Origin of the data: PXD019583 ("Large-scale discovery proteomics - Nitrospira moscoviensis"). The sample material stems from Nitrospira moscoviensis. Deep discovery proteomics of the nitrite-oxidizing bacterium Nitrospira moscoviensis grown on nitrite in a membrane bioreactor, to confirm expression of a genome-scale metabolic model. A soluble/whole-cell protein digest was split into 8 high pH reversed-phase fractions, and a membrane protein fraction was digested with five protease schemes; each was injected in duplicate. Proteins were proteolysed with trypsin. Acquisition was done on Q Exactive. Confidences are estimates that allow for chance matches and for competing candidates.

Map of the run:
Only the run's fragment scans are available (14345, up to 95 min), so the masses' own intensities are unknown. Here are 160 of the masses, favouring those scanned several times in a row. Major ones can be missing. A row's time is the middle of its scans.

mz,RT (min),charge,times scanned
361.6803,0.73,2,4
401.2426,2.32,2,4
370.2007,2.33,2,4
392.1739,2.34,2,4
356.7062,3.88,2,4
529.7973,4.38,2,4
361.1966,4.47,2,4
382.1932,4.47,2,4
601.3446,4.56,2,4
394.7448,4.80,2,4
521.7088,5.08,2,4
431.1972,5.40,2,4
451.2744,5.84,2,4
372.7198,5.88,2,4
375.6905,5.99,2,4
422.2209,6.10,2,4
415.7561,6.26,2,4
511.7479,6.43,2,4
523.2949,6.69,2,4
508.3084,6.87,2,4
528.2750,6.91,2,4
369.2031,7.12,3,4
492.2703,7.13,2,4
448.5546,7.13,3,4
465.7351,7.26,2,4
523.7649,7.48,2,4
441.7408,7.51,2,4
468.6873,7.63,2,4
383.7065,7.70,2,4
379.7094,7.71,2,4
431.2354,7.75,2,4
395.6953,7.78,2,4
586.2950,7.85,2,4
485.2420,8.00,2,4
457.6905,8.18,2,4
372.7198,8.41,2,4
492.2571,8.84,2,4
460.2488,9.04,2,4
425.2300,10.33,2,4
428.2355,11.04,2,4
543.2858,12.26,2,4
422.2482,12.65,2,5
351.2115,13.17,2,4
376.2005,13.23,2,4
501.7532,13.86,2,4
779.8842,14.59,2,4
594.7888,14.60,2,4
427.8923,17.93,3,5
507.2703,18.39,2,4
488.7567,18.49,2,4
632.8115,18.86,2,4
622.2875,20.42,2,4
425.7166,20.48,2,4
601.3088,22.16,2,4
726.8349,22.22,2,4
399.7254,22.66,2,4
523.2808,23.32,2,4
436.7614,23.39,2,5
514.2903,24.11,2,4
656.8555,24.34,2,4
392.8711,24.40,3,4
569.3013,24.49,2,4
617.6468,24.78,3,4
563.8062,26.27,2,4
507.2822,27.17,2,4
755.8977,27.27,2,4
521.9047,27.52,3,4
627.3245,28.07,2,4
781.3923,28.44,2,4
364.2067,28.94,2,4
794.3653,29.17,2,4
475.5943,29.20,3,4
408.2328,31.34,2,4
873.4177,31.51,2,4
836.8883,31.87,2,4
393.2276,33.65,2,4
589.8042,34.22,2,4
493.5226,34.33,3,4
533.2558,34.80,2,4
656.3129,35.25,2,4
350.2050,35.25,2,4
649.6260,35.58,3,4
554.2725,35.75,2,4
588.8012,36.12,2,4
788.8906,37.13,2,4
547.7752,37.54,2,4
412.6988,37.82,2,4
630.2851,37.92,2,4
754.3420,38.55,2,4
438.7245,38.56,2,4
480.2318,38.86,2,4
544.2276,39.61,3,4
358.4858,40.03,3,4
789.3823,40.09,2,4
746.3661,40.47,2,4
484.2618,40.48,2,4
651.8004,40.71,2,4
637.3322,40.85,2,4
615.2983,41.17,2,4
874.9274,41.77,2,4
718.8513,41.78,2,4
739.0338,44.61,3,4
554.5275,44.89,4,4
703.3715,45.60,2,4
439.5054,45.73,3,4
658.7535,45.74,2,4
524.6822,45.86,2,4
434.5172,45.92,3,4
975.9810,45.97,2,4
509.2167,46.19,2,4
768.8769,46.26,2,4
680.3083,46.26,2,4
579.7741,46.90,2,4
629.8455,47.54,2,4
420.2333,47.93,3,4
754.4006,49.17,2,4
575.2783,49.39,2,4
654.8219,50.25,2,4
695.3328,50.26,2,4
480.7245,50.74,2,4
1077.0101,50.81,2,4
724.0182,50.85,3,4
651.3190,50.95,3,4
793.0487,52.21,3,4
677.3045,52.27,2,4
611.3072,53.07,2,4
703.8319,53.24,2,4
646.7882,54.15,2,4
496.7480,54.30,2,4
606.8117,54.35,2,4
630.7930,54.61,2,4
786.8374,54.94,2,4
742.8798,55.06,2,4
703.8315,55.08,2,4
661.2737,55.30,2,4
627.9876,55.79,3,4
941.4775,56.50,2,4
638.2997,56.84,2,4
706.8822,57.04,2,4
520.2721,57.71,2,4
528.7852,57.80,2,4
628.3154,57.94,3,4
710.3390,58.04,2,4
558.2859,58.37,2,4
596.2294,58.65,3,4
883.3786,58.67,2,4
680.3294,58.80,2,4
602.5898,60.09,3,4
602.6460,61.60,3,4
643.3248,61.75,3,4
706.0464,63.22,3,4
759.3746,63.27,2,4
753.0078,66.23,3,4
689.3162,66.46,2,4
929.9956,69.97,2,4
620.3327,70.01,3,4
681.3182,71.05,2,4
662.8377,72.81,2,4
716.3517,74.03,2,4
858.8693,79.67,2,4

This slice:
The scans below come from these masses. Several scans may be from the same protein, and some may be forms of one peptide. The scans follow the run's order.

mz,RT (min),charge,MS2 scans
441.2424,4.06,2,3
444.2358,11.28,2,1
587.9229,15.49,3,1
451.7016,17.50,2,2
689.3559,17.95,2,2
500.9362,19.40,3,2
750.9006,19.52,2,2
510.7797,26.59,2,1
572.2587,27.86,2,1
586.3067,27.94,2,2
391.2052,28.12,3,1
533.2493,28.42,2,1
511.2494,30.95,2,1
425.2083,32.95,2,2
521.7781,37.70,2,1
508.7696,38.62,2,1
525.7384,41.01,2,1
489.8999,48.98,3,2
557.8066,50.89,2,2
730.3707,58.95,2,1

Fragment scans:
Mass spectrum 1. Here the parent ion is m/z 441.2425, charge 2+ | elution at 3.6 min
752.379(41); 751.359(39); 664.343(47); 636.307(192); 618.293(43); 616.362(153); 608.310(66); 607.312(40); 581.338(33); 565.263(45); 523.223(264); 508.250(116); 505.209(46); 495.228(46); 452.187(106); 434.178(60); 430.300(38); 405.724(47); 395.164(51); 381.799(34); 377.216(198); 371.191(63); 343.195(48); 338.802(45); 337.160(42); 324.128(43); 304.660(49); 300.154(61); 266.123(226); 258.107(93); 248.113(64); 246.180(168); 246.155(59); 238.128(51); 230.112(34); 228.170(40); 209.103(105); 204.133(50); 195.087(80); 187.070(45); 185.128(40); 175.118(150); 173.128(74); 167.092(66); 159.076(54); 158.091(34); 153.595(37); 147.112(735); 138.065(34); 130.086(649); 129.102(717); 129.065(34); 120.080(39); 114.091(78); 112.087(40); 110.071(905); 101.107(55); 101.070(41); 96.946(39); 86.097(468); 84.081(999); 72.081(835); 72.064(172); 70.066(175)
Fragment annotation: 147.112 (y1), 246.180 (y2), 430.300 (y4), 616.362 (y6), 377.216 (y7++), 405.724 (y8++), 129.065 (b2), 266.123 (b3), 337.160 (b4), 452.187 (b5), 523.223 (b6), 636.307 (b7), 129.102 (y1-H2O), 130.086 (y1-NH3), 228.170 (y2-H2O), 248.113 (b3-H2O), 434.178 (b5-H2O), 505.209 (b6-H2O), 618.293 (b7-H2O), 101.070 (a2), 238.128 (a3), 495.228 (a6), 608.310 (a7), 159.076 (AD-CO internal), 167.092 (GH-CO internal), 185.128 (AL internal), 187.070 (AD internal), 195.087 (GH internal), 209.103 (HA internal), 258.107 (ADA internal), 300.154 (DAL internal), 324.128 (HAD internal), 371.191 (ADAL internal), 395.164 (HADA internal), 72.081 (Imm-V), 84.081 (Imm-K-NH3), 86.097 (Imm-L/I), 101.107 (Imm-K), 110.071 (Imm-H)
Candidates: {"AGHADALVK": "confident"}
From: Metal-binding protein SmbP (smbP, A0A0K2GGB0)

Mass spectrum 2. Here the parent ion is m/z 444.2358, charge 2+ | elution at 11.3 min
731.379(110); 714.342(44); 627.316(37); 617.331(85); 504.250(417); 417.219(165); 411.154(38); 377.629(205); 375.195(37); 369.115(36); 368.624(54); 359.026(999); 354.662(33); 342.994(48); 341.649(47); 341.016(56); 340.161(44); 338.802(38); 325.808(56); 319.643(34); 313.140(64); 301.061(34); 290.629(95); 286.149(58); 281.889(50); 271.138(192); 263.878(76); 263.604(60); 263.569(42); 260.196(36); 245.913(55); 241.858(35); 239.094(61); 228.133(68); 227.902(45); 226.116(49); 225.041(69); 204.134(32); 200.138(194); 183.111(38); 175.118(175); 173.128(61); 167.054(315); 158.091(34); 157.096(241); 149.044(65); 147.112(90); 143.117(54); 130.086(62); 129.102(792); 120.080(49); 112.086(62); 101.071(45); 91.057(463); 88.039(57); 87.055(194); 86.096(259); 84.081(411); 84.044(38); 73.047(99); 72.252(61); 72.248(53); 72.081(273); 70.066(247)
Fragment annotation: 175.118 (y1), 417.219 (y4), 504.250 (y5), 617.331 (y6), 731.379 (y7), 157.096 (b2), 271.138 (b3), 158.091 (y1-NH3), 286.149 (y2-NH3), 714.342 (y7-NH3), 129.102 (a2), 72.081 (Imm-V), 84.044 (Imm-Q-NH3), 86.096 (Imm-L/I), 87.055 (Imm-N), 101.071 (Imm-Q), 112.086 (Imm-R-NH3)
Candidates: {"GVNLSGGQR": "confident"}
From: Lipid A export ATP-binding/permease protein MsbA (msbA, A0A0K2GHZ7)

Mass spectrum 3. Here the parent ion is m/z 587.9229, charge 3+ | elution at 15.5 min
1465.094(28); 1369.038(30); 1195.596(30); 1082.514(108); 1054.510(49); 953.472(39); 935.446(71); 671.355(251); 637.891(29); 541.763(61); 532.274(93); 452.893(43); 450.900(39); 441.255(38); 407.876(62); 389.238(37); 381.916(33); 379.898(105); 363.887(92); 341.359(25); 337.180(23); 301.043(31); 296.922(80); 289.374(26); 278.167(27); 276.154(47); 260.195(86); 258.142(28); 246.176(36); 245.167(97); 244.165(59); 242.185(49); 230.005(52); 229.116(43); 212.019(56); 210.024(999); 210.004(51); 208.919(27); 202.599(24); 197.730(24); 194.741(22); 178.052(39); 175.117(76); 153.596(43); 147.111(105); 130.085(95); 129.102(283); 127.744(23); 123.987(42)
Fragment annotation: -
Candidates: no peptide assigned

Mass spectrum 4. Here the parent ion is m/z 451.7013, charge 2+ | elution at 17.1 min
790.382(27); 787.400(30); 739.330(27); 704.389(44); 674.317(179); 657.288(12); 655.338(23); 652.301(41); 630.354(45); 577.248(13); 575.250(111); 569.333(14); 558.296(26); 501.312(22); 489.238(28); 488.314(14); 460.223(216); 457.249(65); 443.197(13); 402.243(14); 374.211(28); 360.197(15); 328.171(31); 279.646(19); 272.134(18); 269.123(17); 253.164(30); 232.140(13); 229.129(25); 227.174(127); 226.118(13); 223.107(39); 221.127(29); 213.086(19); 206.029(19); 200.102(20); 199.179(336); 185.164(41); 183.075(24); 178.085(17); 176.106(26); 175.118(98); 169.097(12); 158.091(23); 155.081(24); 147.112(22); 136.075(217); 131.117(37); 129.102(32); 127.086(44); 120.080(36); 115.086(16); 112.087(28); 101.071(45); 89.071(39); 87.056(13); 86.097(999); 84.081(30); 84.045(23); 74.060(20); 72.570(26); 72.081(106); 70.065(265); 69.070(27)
Fragment annotation: 175.118 (y1), 374.211 (y3), 489.238 (y4), 652.301 (y5), 739.330 (y6), 158.091 (y1-NH3), 229.129 (y2-NH3), 223.107 (a2), 84.045 (Imm-Q-NH3), 101.071 (Imm-Q), 112.087 (Imm-R-NH3), 136.075 (Imm-Y)
Candidates: {"YSYDQAR": "fairly confident"}
From: Metal-dependent carboxypeptidase (NITMOv2_0918, A0A0K2G9S9)
Likely co-fragmented peptide: ILVDGNNR [z=2] - 227.174 (b2), 460.223 (y4), 575.250 (y5), 674.317 (y6), 787.400 (y7)

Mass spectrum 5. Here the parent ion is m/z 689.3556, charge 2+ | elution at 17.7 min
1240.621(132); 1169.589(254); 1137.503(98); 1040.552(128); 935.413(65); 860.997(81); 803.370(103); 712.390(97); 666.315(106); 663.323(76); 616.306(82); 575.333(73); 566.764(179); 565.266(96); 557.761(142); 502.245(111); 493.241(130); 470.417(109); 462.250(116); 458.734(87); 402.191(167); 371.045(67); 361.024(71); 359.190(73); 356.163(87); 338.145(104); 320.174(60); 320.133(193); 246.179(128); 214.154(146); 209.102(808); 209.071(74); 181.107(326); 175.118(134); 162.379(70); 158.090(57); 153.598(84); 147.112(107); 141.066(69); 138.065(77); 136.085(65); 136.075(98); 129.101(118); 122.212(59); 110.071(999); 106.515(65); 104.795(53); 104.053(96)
Fragment annotation: 147.112 (y1), 246.179 (y2), 462.250 (y4), 575.333 (y5), 712.390 (y6), 1040.552 (y10), 1169.589 (y11), 1240.621 (y12), 209.102 (b2), 338.145 (b3), 565.266 (b6), 666.315 (b7), 803.370 (b8), 402.191 (b8++), 458.734 (b9++), 502.245 (b10++), 566.764 (b11++), 616.306 (b12++), 129.101 (y1-H2O), 320.133 (b3-H2O), 493.241 (b10-H2O++), 557.761 (b11-H2O++), 181.107 (a2), 110.071 (Imm-H)
Candidates: {"HAEGAVTHLSEVK": "confident"}
From: Metal-binding protein SmbP (smbP, A0A0K2GGB0)

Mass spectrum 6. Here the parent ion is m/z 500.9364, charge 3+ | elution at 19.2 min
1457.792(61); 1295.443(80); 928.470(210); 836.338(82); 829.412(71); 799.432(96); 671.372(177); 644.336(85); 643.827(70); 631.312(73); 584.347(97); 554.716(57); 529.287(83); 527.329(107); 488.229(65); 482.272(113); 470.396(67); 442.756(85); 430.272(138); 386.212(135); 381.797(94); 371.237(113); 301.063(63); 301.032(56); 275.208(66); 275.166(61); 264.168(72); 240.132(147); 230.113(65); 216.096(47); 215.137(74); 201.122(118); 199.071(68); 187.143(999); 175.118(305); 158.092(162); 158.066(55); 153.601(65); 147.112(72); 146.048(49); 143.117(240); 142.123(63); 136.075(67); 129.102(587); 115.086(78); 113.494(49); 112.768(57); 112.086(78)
Fragment annotation: 175.118 (y1), 430.272 (y4), 527.329 (y5), 264.168 (y5++), 584.347 (y6), 671.372 (y7), 799.432 (y8), 928.470 (y9), 643.827 (y12++), 215.137 (b2), 158.092 (y1-NH3), 187.143 (a2), 216.096 (QS internal), 488.229 (TEKE internal), 112.086 (Imm-R-NH3)
Candidates: {"TITEKEQSGPGVVR": "confident"}
From: 2-dehydropantoate 2-reductase (NITMOv2_2466, A0A0K2GDD7)

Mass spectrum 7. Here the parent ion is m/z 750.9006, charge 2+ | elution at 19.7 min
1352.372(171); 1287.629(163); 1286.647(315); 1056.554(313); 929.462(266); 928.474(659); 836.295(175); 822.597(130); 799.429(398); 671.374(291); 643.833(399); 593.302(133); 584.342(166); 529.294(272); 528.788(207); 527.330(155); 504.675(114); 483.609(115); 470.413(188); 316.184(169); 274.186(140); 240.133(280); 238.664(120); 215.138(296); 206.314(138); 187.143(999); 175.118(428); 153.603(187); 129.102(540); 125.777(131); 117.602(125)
Same neutral mass as scan 6, in a different charge state. The peaks in common include scan 6's b2, y1, y5, y6, y7, y8, y9 and y12++.
Fragment annotation: 175.118 (y1), 274.186 (y2), 527.330 (y5), 584.342 (y6), 671.374 (y7), 799.429 (y8), 928.474 (y9), 1056.554 (y10), 528.788 (y10++), 593.302 (y11++), 1286.647 (y12), 643.833 (y12++), 215.138 (b2), 316.184 (b3), 187.143 (a2), 529.294 (y10++ 13C)
Candidates: {"TITEKEQSGPGVVR": "confident"}
From: 2-dehydropantoate 2-reductase (NITMOv2_2466, A0A0K2GDD7)

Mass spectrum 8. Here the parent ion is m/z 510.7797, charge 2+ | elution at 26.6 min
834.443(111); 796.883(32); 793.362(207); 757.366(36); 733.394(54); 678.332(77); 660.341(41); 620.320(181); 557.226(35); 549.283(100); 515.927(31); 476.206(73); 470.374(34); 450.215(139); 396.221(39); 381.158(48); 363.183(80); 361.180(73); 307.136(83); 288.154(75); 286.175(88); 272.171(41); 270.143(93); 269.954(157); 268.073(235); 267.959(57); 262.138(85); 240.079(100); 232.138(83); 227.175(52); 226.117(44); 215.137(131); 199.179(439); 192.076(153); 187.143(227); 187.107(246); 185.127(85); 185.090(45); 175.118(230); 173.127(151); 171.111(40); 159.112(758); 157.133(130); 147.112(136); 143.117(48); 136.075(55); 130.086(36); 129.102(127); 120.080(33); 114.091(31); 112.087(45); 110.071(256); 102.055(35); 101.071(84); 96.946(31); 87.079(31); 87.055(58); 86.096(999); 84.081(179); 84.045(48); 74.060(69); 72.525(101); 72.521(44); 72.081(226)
Fragment annotation: 147.112 (y1), 262.138 (y2), 363.183 (y3), 450.215 (y4), 549.283 (y5), 620.320 (y6), 733.394 (y7), 834.443 (y8), 187.107 (b2), 288.154 (b3), 129.102 (y1-H2O), 130.086 (y1-NH3), 270.143 (b3-H2O), 159.112 (a2), 143.117 (AV-CO internal), 157.133 (LA-CO internal), 171.111 (AV internal), 185.127 (LA internal), 187.143 (TL-CO internal), 215.137 (TL internal), 286.175 (TLA internal), 72.081 (Imm-V), 74.060 (Imm-T), 84.081 (Imm-K-NH3), 86.096 (Imm-L/I)
Candidates: {"SVTLAVSTDK": "confident"}
From: Ribosome maturation factor RimP (yhbC, A0A0K2GJ05)

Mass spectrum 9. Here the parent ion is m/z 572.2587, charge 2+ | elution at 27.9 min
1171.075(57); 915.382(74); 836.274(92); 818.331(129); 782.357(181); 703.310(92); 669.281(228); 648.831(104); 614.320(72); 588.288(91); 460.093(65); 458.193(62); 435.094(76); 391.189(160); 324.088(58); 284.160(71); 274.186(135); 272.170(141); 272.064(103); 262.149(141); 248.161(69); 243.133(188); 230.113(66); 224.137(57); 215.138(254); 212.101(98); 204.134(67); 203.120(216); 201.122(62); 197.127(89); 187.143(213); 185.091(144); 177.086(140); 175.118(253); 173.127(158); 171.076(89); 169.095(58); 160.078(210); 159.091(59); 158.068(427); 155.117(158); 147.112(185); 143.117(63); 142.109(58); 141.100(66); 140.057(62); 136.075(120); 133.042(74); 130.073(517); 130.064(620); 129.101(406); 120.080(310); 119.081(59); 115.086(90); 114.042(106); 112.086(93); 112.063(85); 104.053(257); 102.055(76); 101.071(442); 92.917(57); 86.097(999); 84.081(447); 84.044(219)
Fragment annotation: -
Candidates: no confident match

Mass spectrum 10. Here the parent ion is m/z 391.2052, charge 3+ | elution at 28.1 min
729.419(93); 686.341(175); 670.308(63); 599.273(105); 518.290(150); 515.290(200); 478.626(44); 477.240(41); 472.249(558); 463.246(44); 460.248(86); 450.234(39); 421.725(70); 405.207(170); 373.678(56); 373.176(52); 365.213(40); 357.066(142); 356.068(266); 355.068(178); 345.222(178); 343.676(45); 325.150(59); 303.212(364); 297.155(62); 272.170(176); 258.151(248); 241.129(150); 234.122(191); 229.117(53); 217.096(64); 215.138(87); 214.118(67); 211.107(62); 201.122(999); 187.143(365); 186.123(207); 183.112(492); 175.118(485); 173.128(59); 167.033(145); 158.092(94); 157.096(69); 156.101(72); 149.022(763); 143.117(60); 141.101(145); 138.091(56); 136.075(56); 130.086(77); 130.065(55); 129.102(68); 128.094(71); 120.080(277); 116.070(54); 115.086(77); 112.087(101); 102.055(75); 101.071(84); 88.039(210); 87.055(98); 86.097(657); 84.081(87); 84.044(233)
Fragment annotation: 175.118 (y1), 345.222 (y3), 460.248 (y4), 686.341 (y6), 343.676 (y6++), 421.725 (y7++), 472.249 (y8++), 229.117 (b2), 158.092 (y1-NH3), 463.246 (y8-H2O++), 211.107 (b2-H2O), 88.039 (a1), 201.122 (a2), 84.044 (Imm-E-H2O), 86.097 (Imm-L/I), 102.055 (Imm-E), 112.087 (Imm-R-NH3)
Candidates: {"DLTRPEDAVR": "confident"}
From: Uncharacterized protein (NITMOv2_3243, A0A0K2GFA2)

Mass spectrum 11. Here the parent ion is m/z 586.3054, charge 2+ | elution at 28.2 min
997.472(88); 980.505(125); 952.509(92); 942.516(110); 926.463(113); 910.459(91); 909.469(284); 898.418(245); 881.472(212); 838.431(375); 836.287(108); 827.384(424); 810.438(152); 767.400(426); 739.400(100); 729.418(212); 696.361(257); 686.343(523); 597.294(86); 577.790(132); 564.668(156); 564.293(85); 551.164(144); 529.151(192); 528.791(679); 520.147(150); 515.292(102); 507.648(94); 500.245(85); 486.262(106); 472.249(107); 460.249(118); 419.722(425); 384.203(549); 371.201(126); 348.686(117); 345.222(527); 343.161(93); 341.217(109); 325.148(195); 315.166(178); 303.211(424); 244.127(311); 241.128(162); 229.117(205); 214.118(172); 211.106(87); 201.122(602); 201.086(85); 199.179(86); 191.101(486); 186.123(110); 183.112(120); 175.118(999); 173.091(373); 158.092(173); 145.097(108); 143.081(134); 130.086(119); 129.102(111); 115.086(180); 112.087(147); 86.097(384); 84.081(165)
Same neutral mass as scan 10, at another charge and at about the same time. Recurring here: that scan's b2, y1, y3, y4, y6 and y8++.
Fragment annotation: 175.118 (y1), 345.222 (y3), 460.249 (y4), 686.343 (y6), 472.249 (y8++), 528.791 (y9++), 229.117 (b2), 486.262 (b4), 827.384 (b7), 898.418 (b8), 158.092 (y1-NH3), 926.463 (y8-NH3), 211.106 (b2-H2O), 201.122 (a2), 577.790 (precursor-NH3++), 86.097 (Imm-L/I), 112.087 (Imm-R-NH3)
Candidates: {"DLTRPEDAVR": "confident"}
From: Uncharacterized protein (NITMOv2_3243, A0A0K2GFA2)

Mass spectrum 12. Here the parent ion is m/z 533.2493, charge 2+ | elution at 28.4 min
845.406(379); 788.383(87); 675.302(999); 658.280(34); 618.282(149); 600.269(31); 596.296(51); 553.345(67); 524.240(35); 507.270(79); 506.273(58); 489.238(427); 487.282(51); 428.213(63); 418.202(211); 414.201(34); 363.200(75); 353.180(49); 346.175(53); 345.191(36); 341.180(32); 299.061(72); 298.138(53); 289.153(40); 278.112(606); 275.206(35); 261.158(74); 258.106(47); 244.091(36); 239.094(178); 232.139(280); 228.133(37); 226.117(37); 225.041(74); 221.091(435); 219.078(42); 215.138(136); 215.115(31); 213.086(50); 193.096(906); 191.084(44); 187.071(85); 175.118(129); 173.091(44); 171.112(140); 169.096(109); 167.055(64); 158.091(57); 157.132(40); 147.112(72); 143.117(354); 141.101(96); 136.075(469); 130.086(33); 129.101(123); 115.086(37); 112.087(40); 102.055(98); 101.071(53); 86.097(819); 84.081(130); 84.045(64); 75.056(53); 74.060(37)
Fragment annotation: 175.118 (y1), 232.139 (y2), 418.202 (y4), 489.238 (y5), 618.282 (y6), 675.302 (y7), 788.383 (y8), 845.406 (y9), 221.091 (b2), 278.112 (b3), 158.091 (y1-NH3), 215.115 (y2-NH3), 600.269 (y6-H2O), 658.280 (y7-NH3), 414.201 (y9-H2O++), 193.096 (a2), 524.240 (precursor-H2O++), 143.117 (GL-CO internal), 171.112 (GL internal), 187.071 (GE internal), 228.133 (GLG internal), 244.091 (GEG internal), 258.106 (GEA internal), 84.045 (Imm-E-H2O), 86.097 (Imm-L/I), 102.055 (Imm-E), 112.087 (Imm-R-NH3), 136.075 (Imm-Y)
Candidates: {"GYGLGEAGEGR": "confident"}
From: Pyruvate dehydrogenase E1 component (pdhA, A0A0K2GIK6)

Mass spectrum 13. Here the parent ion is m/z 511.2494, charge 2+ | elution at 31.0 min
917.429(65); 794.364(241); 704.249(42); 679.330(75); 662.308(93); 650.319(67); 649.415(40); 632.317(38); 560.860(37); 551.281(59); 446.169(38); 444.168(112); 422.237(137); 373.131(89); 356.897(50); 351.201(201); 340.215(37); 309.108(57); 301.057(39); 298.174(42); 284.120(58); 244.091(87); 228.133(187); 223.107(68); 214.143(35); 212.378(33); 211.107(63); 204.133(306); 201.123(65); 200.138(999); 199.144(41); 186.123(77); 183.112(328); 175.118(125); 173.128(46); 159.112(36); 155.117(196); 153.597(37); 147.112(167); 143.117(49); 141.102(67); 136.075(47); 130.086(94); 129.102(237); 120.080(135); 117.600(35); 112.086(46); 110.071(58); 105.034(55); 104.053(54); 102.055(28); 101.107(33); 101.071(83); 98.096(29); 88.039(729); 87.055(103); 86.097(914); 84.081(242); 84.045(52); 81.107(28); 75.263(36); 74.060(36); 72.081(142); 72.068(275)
Fragment annotation: 147.112 (y1), 204.133 (y2), 351.201 (y3), 422.237 (y4), 551.281 (y5), 679.330 (y6), 794.364 (y7), 228.133 (b2), 129.102 (y1-H2O), 130.086 (y1-NH3), 186.123 (y2-H2O), 662.308 (y6-NH3), 211.107 (b2-NH3), 87.055 (a1), 200.138 (a2), 244.091 (DQ internal), 373.131 (DQE internal), 444.168 (DQEA internal), 84.045 (Imm-E-H2O), 84.081 (Imm-K-NH3), 86.097 (Imm-L/I), 88.039 (Imm-D), 101.071 (Imm-Q), 101.107 (Imm-K), 102.055 (Imm-E), 120.080 (Imm-F)
Candidates: {"NLDQEAFGK": "confident"}
From: TMEM205-like domain-containing protein (NITMOv2_0140, A0A0K2G6M3)

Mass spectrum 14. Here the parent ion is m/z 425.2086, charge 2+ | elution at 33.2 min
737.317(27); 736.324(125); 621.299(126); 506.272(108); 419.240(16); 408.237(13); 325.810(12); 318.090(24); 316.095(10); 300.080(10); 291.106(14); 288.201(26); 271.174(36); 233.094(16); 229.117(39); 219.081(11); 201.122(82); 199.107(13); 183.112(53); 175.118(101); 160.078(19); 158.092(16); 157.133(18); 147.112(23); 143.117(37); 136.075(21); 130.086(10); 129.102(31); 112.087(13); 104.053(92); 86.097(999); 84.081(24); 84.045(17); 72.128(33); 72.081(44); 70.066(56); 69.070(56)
Fragment annotation: 175.118 (y1), 288.201 (y2), 419.240 (y3), 506.272 (y4), 621.299 (y5), 736.324 (y6), 229.117 (b2), 158.092 (y1-NH3), 271.174 (y2-NH3), 201.122 (a2), 300.080 (DDS-H2O internal), 318.090 (DDS internal), 86.097 (Imm-L/I), 104.053 (Imm-M), 112.087 (Imm-R-NH3)
Candidates: {"IDDSMLR": "confident"}
From: Metal-dependent carboxypeptidase (NITMOv2_0918, A0A0K2G9S9)

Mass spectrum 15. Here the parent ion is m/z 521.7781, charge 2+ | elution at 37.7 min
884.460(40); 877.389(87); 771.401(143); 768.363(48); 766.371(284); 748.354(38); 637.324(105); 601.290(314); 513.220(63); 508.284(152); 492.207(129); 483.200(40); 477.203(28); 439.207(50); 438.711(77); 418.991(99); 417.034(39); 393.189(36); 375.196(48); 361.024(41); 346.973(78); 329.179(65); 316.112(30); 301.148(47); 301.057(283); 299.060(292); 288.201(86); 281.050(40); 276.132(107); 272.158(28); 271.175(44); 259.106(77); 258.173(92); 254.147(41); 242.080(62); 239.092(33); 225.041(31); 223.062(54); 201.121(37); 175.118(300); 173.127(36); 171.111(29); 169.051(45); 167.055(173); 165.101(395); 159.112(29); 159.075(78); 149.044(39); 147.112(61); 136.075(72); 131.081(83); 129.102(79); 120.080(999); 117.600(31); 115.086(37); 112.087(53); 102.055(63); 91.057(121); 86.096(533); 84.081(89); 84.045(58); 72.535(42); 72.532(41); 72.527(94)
Fragment annotation: 175.118 (y1), 375.196 (y3), 601.290 (y5), 301.148 (y5++), 771.401 (y7), 159.075 (b2), 272.158 (b3), 329.179 (b4), 254.147 (b3-H2O), 131.081 (a2), 84.045 (Imm-E-H2O), 86.096 (Imm-L/I), 102.055 (Imm-E), 112.087 (Imm-R-NH3)
Candidates: {"SALGLPEAER": "confident"}
From: Phosphoenolpyruvate synthase (ppsA, A0A0K2G7D9)

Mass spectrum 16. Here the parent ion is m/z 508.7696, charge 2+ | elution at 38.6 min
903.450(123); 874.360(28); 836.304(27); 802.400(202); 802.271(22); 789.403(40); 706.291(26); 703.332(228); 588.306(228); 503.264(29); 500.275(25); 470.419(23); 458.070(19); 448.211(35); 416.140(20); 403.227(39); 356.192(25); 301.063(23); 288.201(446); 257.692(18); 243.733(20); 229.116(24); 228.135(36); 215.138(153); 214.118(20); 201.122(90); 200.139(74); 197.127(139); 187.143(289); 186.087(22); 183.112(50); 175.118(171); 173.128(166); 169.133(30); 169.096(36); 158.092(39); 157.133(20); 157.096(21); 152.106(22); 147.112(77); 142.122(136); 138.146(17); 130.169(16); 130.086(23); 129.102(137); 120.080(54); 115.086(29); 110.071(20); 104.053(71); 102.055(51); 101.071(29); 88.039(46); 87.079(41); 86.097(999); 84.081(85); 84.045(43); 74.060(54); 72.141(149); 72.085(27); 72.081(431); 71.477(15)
Fragment annotation: 175.118 (y1), 288.201 (y2), 403.227 (y3), 588.306 (y5), 703.332 (y6), 802.400 (y7), 903.450 (y8), 215.138 (b2), 158.092 (y1-NH3), 197.127 (b2-H2O), 187.143 (a2), 173.128 (TV-CO internal), 183.112 (TV-H2O internal), 186.087 (GQ internal), 201.122 (TV internal), 229.116 (DL internal), 416.140 (DGQD internal), 72.081 (Imm-V), 74.060 (Imm-T), 84.045 (Imm-Q-NH3), 86.097 (Imm-L/I), 88.039 (Imm-D), 101.071 (Imm-Q)
Candidates: {"ITVDGQDLR": "confident"}
From: Lipid A export ATP-binding/permease protein MsbA (msbA, A0A0K2GHZ7)

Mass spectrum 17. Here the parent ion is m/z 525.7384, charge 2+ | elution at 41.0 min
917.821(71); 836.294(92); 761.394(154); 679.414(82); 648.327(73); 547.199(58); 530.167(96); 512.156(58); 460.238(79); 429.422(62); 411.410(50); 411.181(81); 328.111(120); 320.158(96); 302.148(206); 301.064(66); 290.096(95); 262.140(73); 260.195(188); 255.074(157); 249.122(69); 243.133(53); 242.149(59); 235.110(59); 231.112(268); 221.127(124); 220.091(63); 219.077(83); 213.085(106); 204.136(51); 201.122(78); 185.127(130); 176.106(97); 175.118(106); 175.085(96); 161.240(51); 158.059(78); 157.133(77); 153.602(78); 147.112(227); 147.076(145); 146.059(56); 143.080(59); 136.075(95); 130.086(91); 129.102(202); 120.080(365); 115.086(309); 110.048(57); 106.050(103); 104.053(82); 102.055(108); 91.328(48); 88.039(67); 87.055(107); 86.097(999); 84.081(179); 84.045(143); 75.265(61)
Fragment annotation: 106.050 (y1), 220.091 (y2), 547.199 (y5), 249.122 (b2), 320.158 (b3), 88.039 (y1-H2O), 530.167 (y5-NH3), 231.112 (b2-H2O), 302.148 (b3-H2O), 221.127 (a2), 328.111 (PDD internal), 86.097 (Imm-L/I), 87.055 (Imm-N), 120.080 (Imm-F)
Candidates: {"FTAIAPDDNS": "leaning"}
From: Multi-ubiquitin domain-containing protein (NITMOv2_4845, A0A0K2GJT1), if the peptide is right

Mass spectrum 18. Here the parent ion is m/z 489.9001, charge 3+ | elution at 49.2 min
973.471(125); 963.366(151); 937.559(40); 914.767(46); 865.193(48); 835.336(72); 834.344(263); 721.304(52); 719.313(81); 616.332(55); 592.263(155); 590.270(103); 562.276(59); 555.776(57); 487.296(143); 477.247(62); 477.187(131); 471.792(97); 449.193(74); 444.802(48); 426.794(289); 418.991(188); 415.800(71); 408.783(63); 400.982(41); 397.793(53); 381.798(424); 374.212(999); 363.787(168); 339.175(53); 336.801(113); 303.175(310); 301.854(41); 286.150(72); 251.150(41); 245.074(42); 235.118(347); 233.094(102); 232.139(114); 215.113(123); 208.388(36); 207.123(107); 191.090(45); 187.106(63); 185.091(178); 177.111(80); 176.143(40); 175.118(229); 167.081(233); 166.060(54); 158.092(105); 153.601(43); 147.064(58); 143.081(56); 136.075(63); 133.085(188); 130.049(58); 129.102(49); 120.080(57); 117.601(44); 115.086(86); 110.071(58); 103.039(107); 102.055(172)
Fragment annotation: 175.118 (y1), 232.139 (y2), 303.175 (y3), 374.212 (y4), 487.296 (y5), 616.332 (y6), 555.776 (y10++), 158.092 (y1-NH3), 215.113 (y2-NH3), 286.150 (y3-NH3), 477.187 (b4-H2O), 590.270 (b5-H2O), 719.313 (b6-H2O), 834.344 (b7-H2O), 102.055 (a1), 233.094 (a2), 115.086 (AA-CO internal), 143.081 (AA internal), 207.123 (PH-CO internal), 235.118 (PH internal), 245.074 (ED internal), 251.150 (HL internal), 110.071 (Imm-H)
Candidates: {"EMPHLEDEIAAGR": "confident"}
From: Metal-dependent carboxypeptidase (NITMOv2_0918, A0A0K2G9S9)

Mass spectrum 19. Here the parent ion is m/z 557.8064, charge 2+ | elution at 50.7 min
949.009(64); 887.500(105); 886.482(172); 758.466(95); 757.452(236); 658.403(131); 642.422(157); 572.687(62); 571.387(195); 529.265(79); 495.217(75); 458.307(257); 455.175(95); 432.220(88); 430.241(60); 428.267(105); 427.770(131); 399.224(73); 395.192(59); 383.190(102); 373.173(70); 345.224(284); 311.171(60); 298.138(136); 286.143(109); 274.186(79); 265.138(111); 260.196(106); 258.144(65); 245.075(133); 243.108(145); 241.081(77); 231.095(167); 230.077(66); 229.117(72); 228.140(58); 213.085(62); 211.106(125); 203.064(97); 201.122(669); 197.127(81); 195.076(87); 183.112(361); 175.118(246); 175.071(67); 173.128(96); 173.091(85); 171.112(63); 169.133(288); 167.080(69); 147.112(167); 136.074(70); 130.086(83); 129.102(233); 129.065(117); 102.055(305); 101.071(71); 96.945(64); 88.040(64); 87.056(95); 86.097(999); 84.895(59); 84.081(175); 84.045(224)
Fragment annotation: 175.118 (y1), 274.186 (y2), 345.224 (y3), 458.307 (y4), 571.387 (y5), 642.422 (y6), 757.452 (y7), 229.117 (b2), 211.106 (b2-H2O), 455.175 (b4-H2O), 102.055 (a1), 201.122 (a2), 171.112 (AV internal), 245.075 (ED internal), 84.045 (Imm-E-H2O), 86.097 (Imm-L/I), 88.040 (Imm-D)
Candidates: {"EVEDALIAVR": "confident"}
From: RND efflux system, outer membrane factor lipoprotein (ttgC, A0A0K2G6B8)

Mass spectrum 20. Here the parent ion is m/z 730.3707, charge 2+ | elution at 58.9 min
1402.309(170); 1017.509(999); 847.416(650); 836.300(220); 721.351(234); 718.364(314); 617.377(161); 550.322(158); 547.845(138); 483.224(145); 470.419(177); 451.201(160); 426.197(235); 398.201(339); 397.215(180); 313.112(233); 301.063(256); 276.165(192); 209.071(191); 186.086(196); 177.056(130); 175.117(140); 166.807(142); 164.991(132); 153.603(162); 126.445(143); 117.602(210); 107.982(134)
Fragment annotation: 175.117 (y1), 276.165 (y2), 718.364 (y6), 847.416 (y7), 1017.509 (y9), 186.086 (b2), 313.112 (b4-NH3), 426.197 (b5-NH3), 483.224 (b6-NH3), 721.351 (precursor-H2O++)
Candidates: {"QGSGIGIEALEETR": "fairly confident"}
From: Putative Quercetin 2,3-dioxygenase (NITMOv2_0011, A0A0K2G6A6)

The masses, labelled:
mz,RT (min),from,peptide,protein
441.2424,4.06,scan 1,AGHADALVK,smbP
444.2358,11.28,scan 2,GVNLSGGQR,msbA
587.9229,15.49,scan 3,not assigned,-
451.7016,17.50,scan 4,YSYDQAR,Metal-dependent carboxypeptidase (A0A0K2G9S9)
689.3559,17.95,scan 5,HAEGAVTHLSEVK,smbP
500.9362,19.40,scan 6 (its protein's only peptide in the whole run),TITEKEQSGPGVVR,2-dehydropantoate 2-reductase (A0A0K2GDD7) (rests on one peptide)
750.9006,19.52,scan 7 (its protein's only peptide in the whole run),TITEKEQSGPGVVR,2-dehydropantoate 2-reductase (A0A0K2GDD7) (rests on one peptide)
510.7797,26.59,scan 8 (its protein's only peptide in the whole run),SVTLAVSTDK,yhbC (rests on one peptide)
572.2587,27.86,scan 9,not assigned,-
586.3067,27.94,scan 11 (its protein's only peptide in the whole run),DLTRPEDAVR,Uncharacterized protein (A0A0K2GFA2) (rests on one peptide)
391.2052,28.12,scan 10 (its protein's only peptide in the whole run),DLTRPEDAVR,Uncharacterized protein (A0A0K2GFA2) (rests on one peptide)
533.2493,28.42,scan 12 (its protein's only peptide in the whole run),GYGLGEAGEGR,pdhA (rests on one peptide)
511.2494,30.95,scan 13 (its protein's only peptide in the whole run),NLDQEAFGK,TMEM205-like domain-containing protein (A0A0K2G6M3) (rests on one peptide)
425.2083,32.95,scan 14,IDDSMLR,Metal-dependent carboxypeptidase (A0A0K2G9S9)
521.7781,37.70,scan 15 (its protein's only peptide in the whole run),SALGLPEAER,ppsA (rests on one peptide)
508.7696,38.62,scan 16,ITVDGQDLR,msbA
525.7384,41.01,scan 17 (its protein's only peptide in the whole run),FTAIAPDDNS (uncertain),"Multi-ubiquitin domain-containing protein (A0A0K2GJT1), if the peptide is right (rests on one peptide)"
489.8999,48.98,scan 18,EMPHLEDEIAAGR,Metal-dependent carboxypeptidase (A0A0K2G9S9)
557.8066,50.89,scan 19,EVEDALIAVR,ttgC
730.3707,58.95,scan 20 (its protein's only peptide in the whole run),QGSGIGIEALEETR,"Putative Quercetin 2,3-dioxygenase (A0A0K2G6A6) (rests on one peptide)"

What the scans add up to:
- Scans 1 and 5: 2 peptides of Metal-binding protein SmbP (smbP, A0A0K2GGB0). These scans cover residues 51-59 and 103-115 of its 115 residues.
- Scans 2 and 16: 2 peptides of Lipid A export ATP-binding/permease protein MsbA (msbA, A0A0K2GHZ7). These scans cover residues 375-383 and 452-460 of its 562 residues.
- Scans 4, 14 and 18: 3 peptides of Metal-dependent carboxypeptidase (NITMOv2_0918, A0A0K2G9S9). These scans cover residues 204-217 and 446-458 of its 510 residues.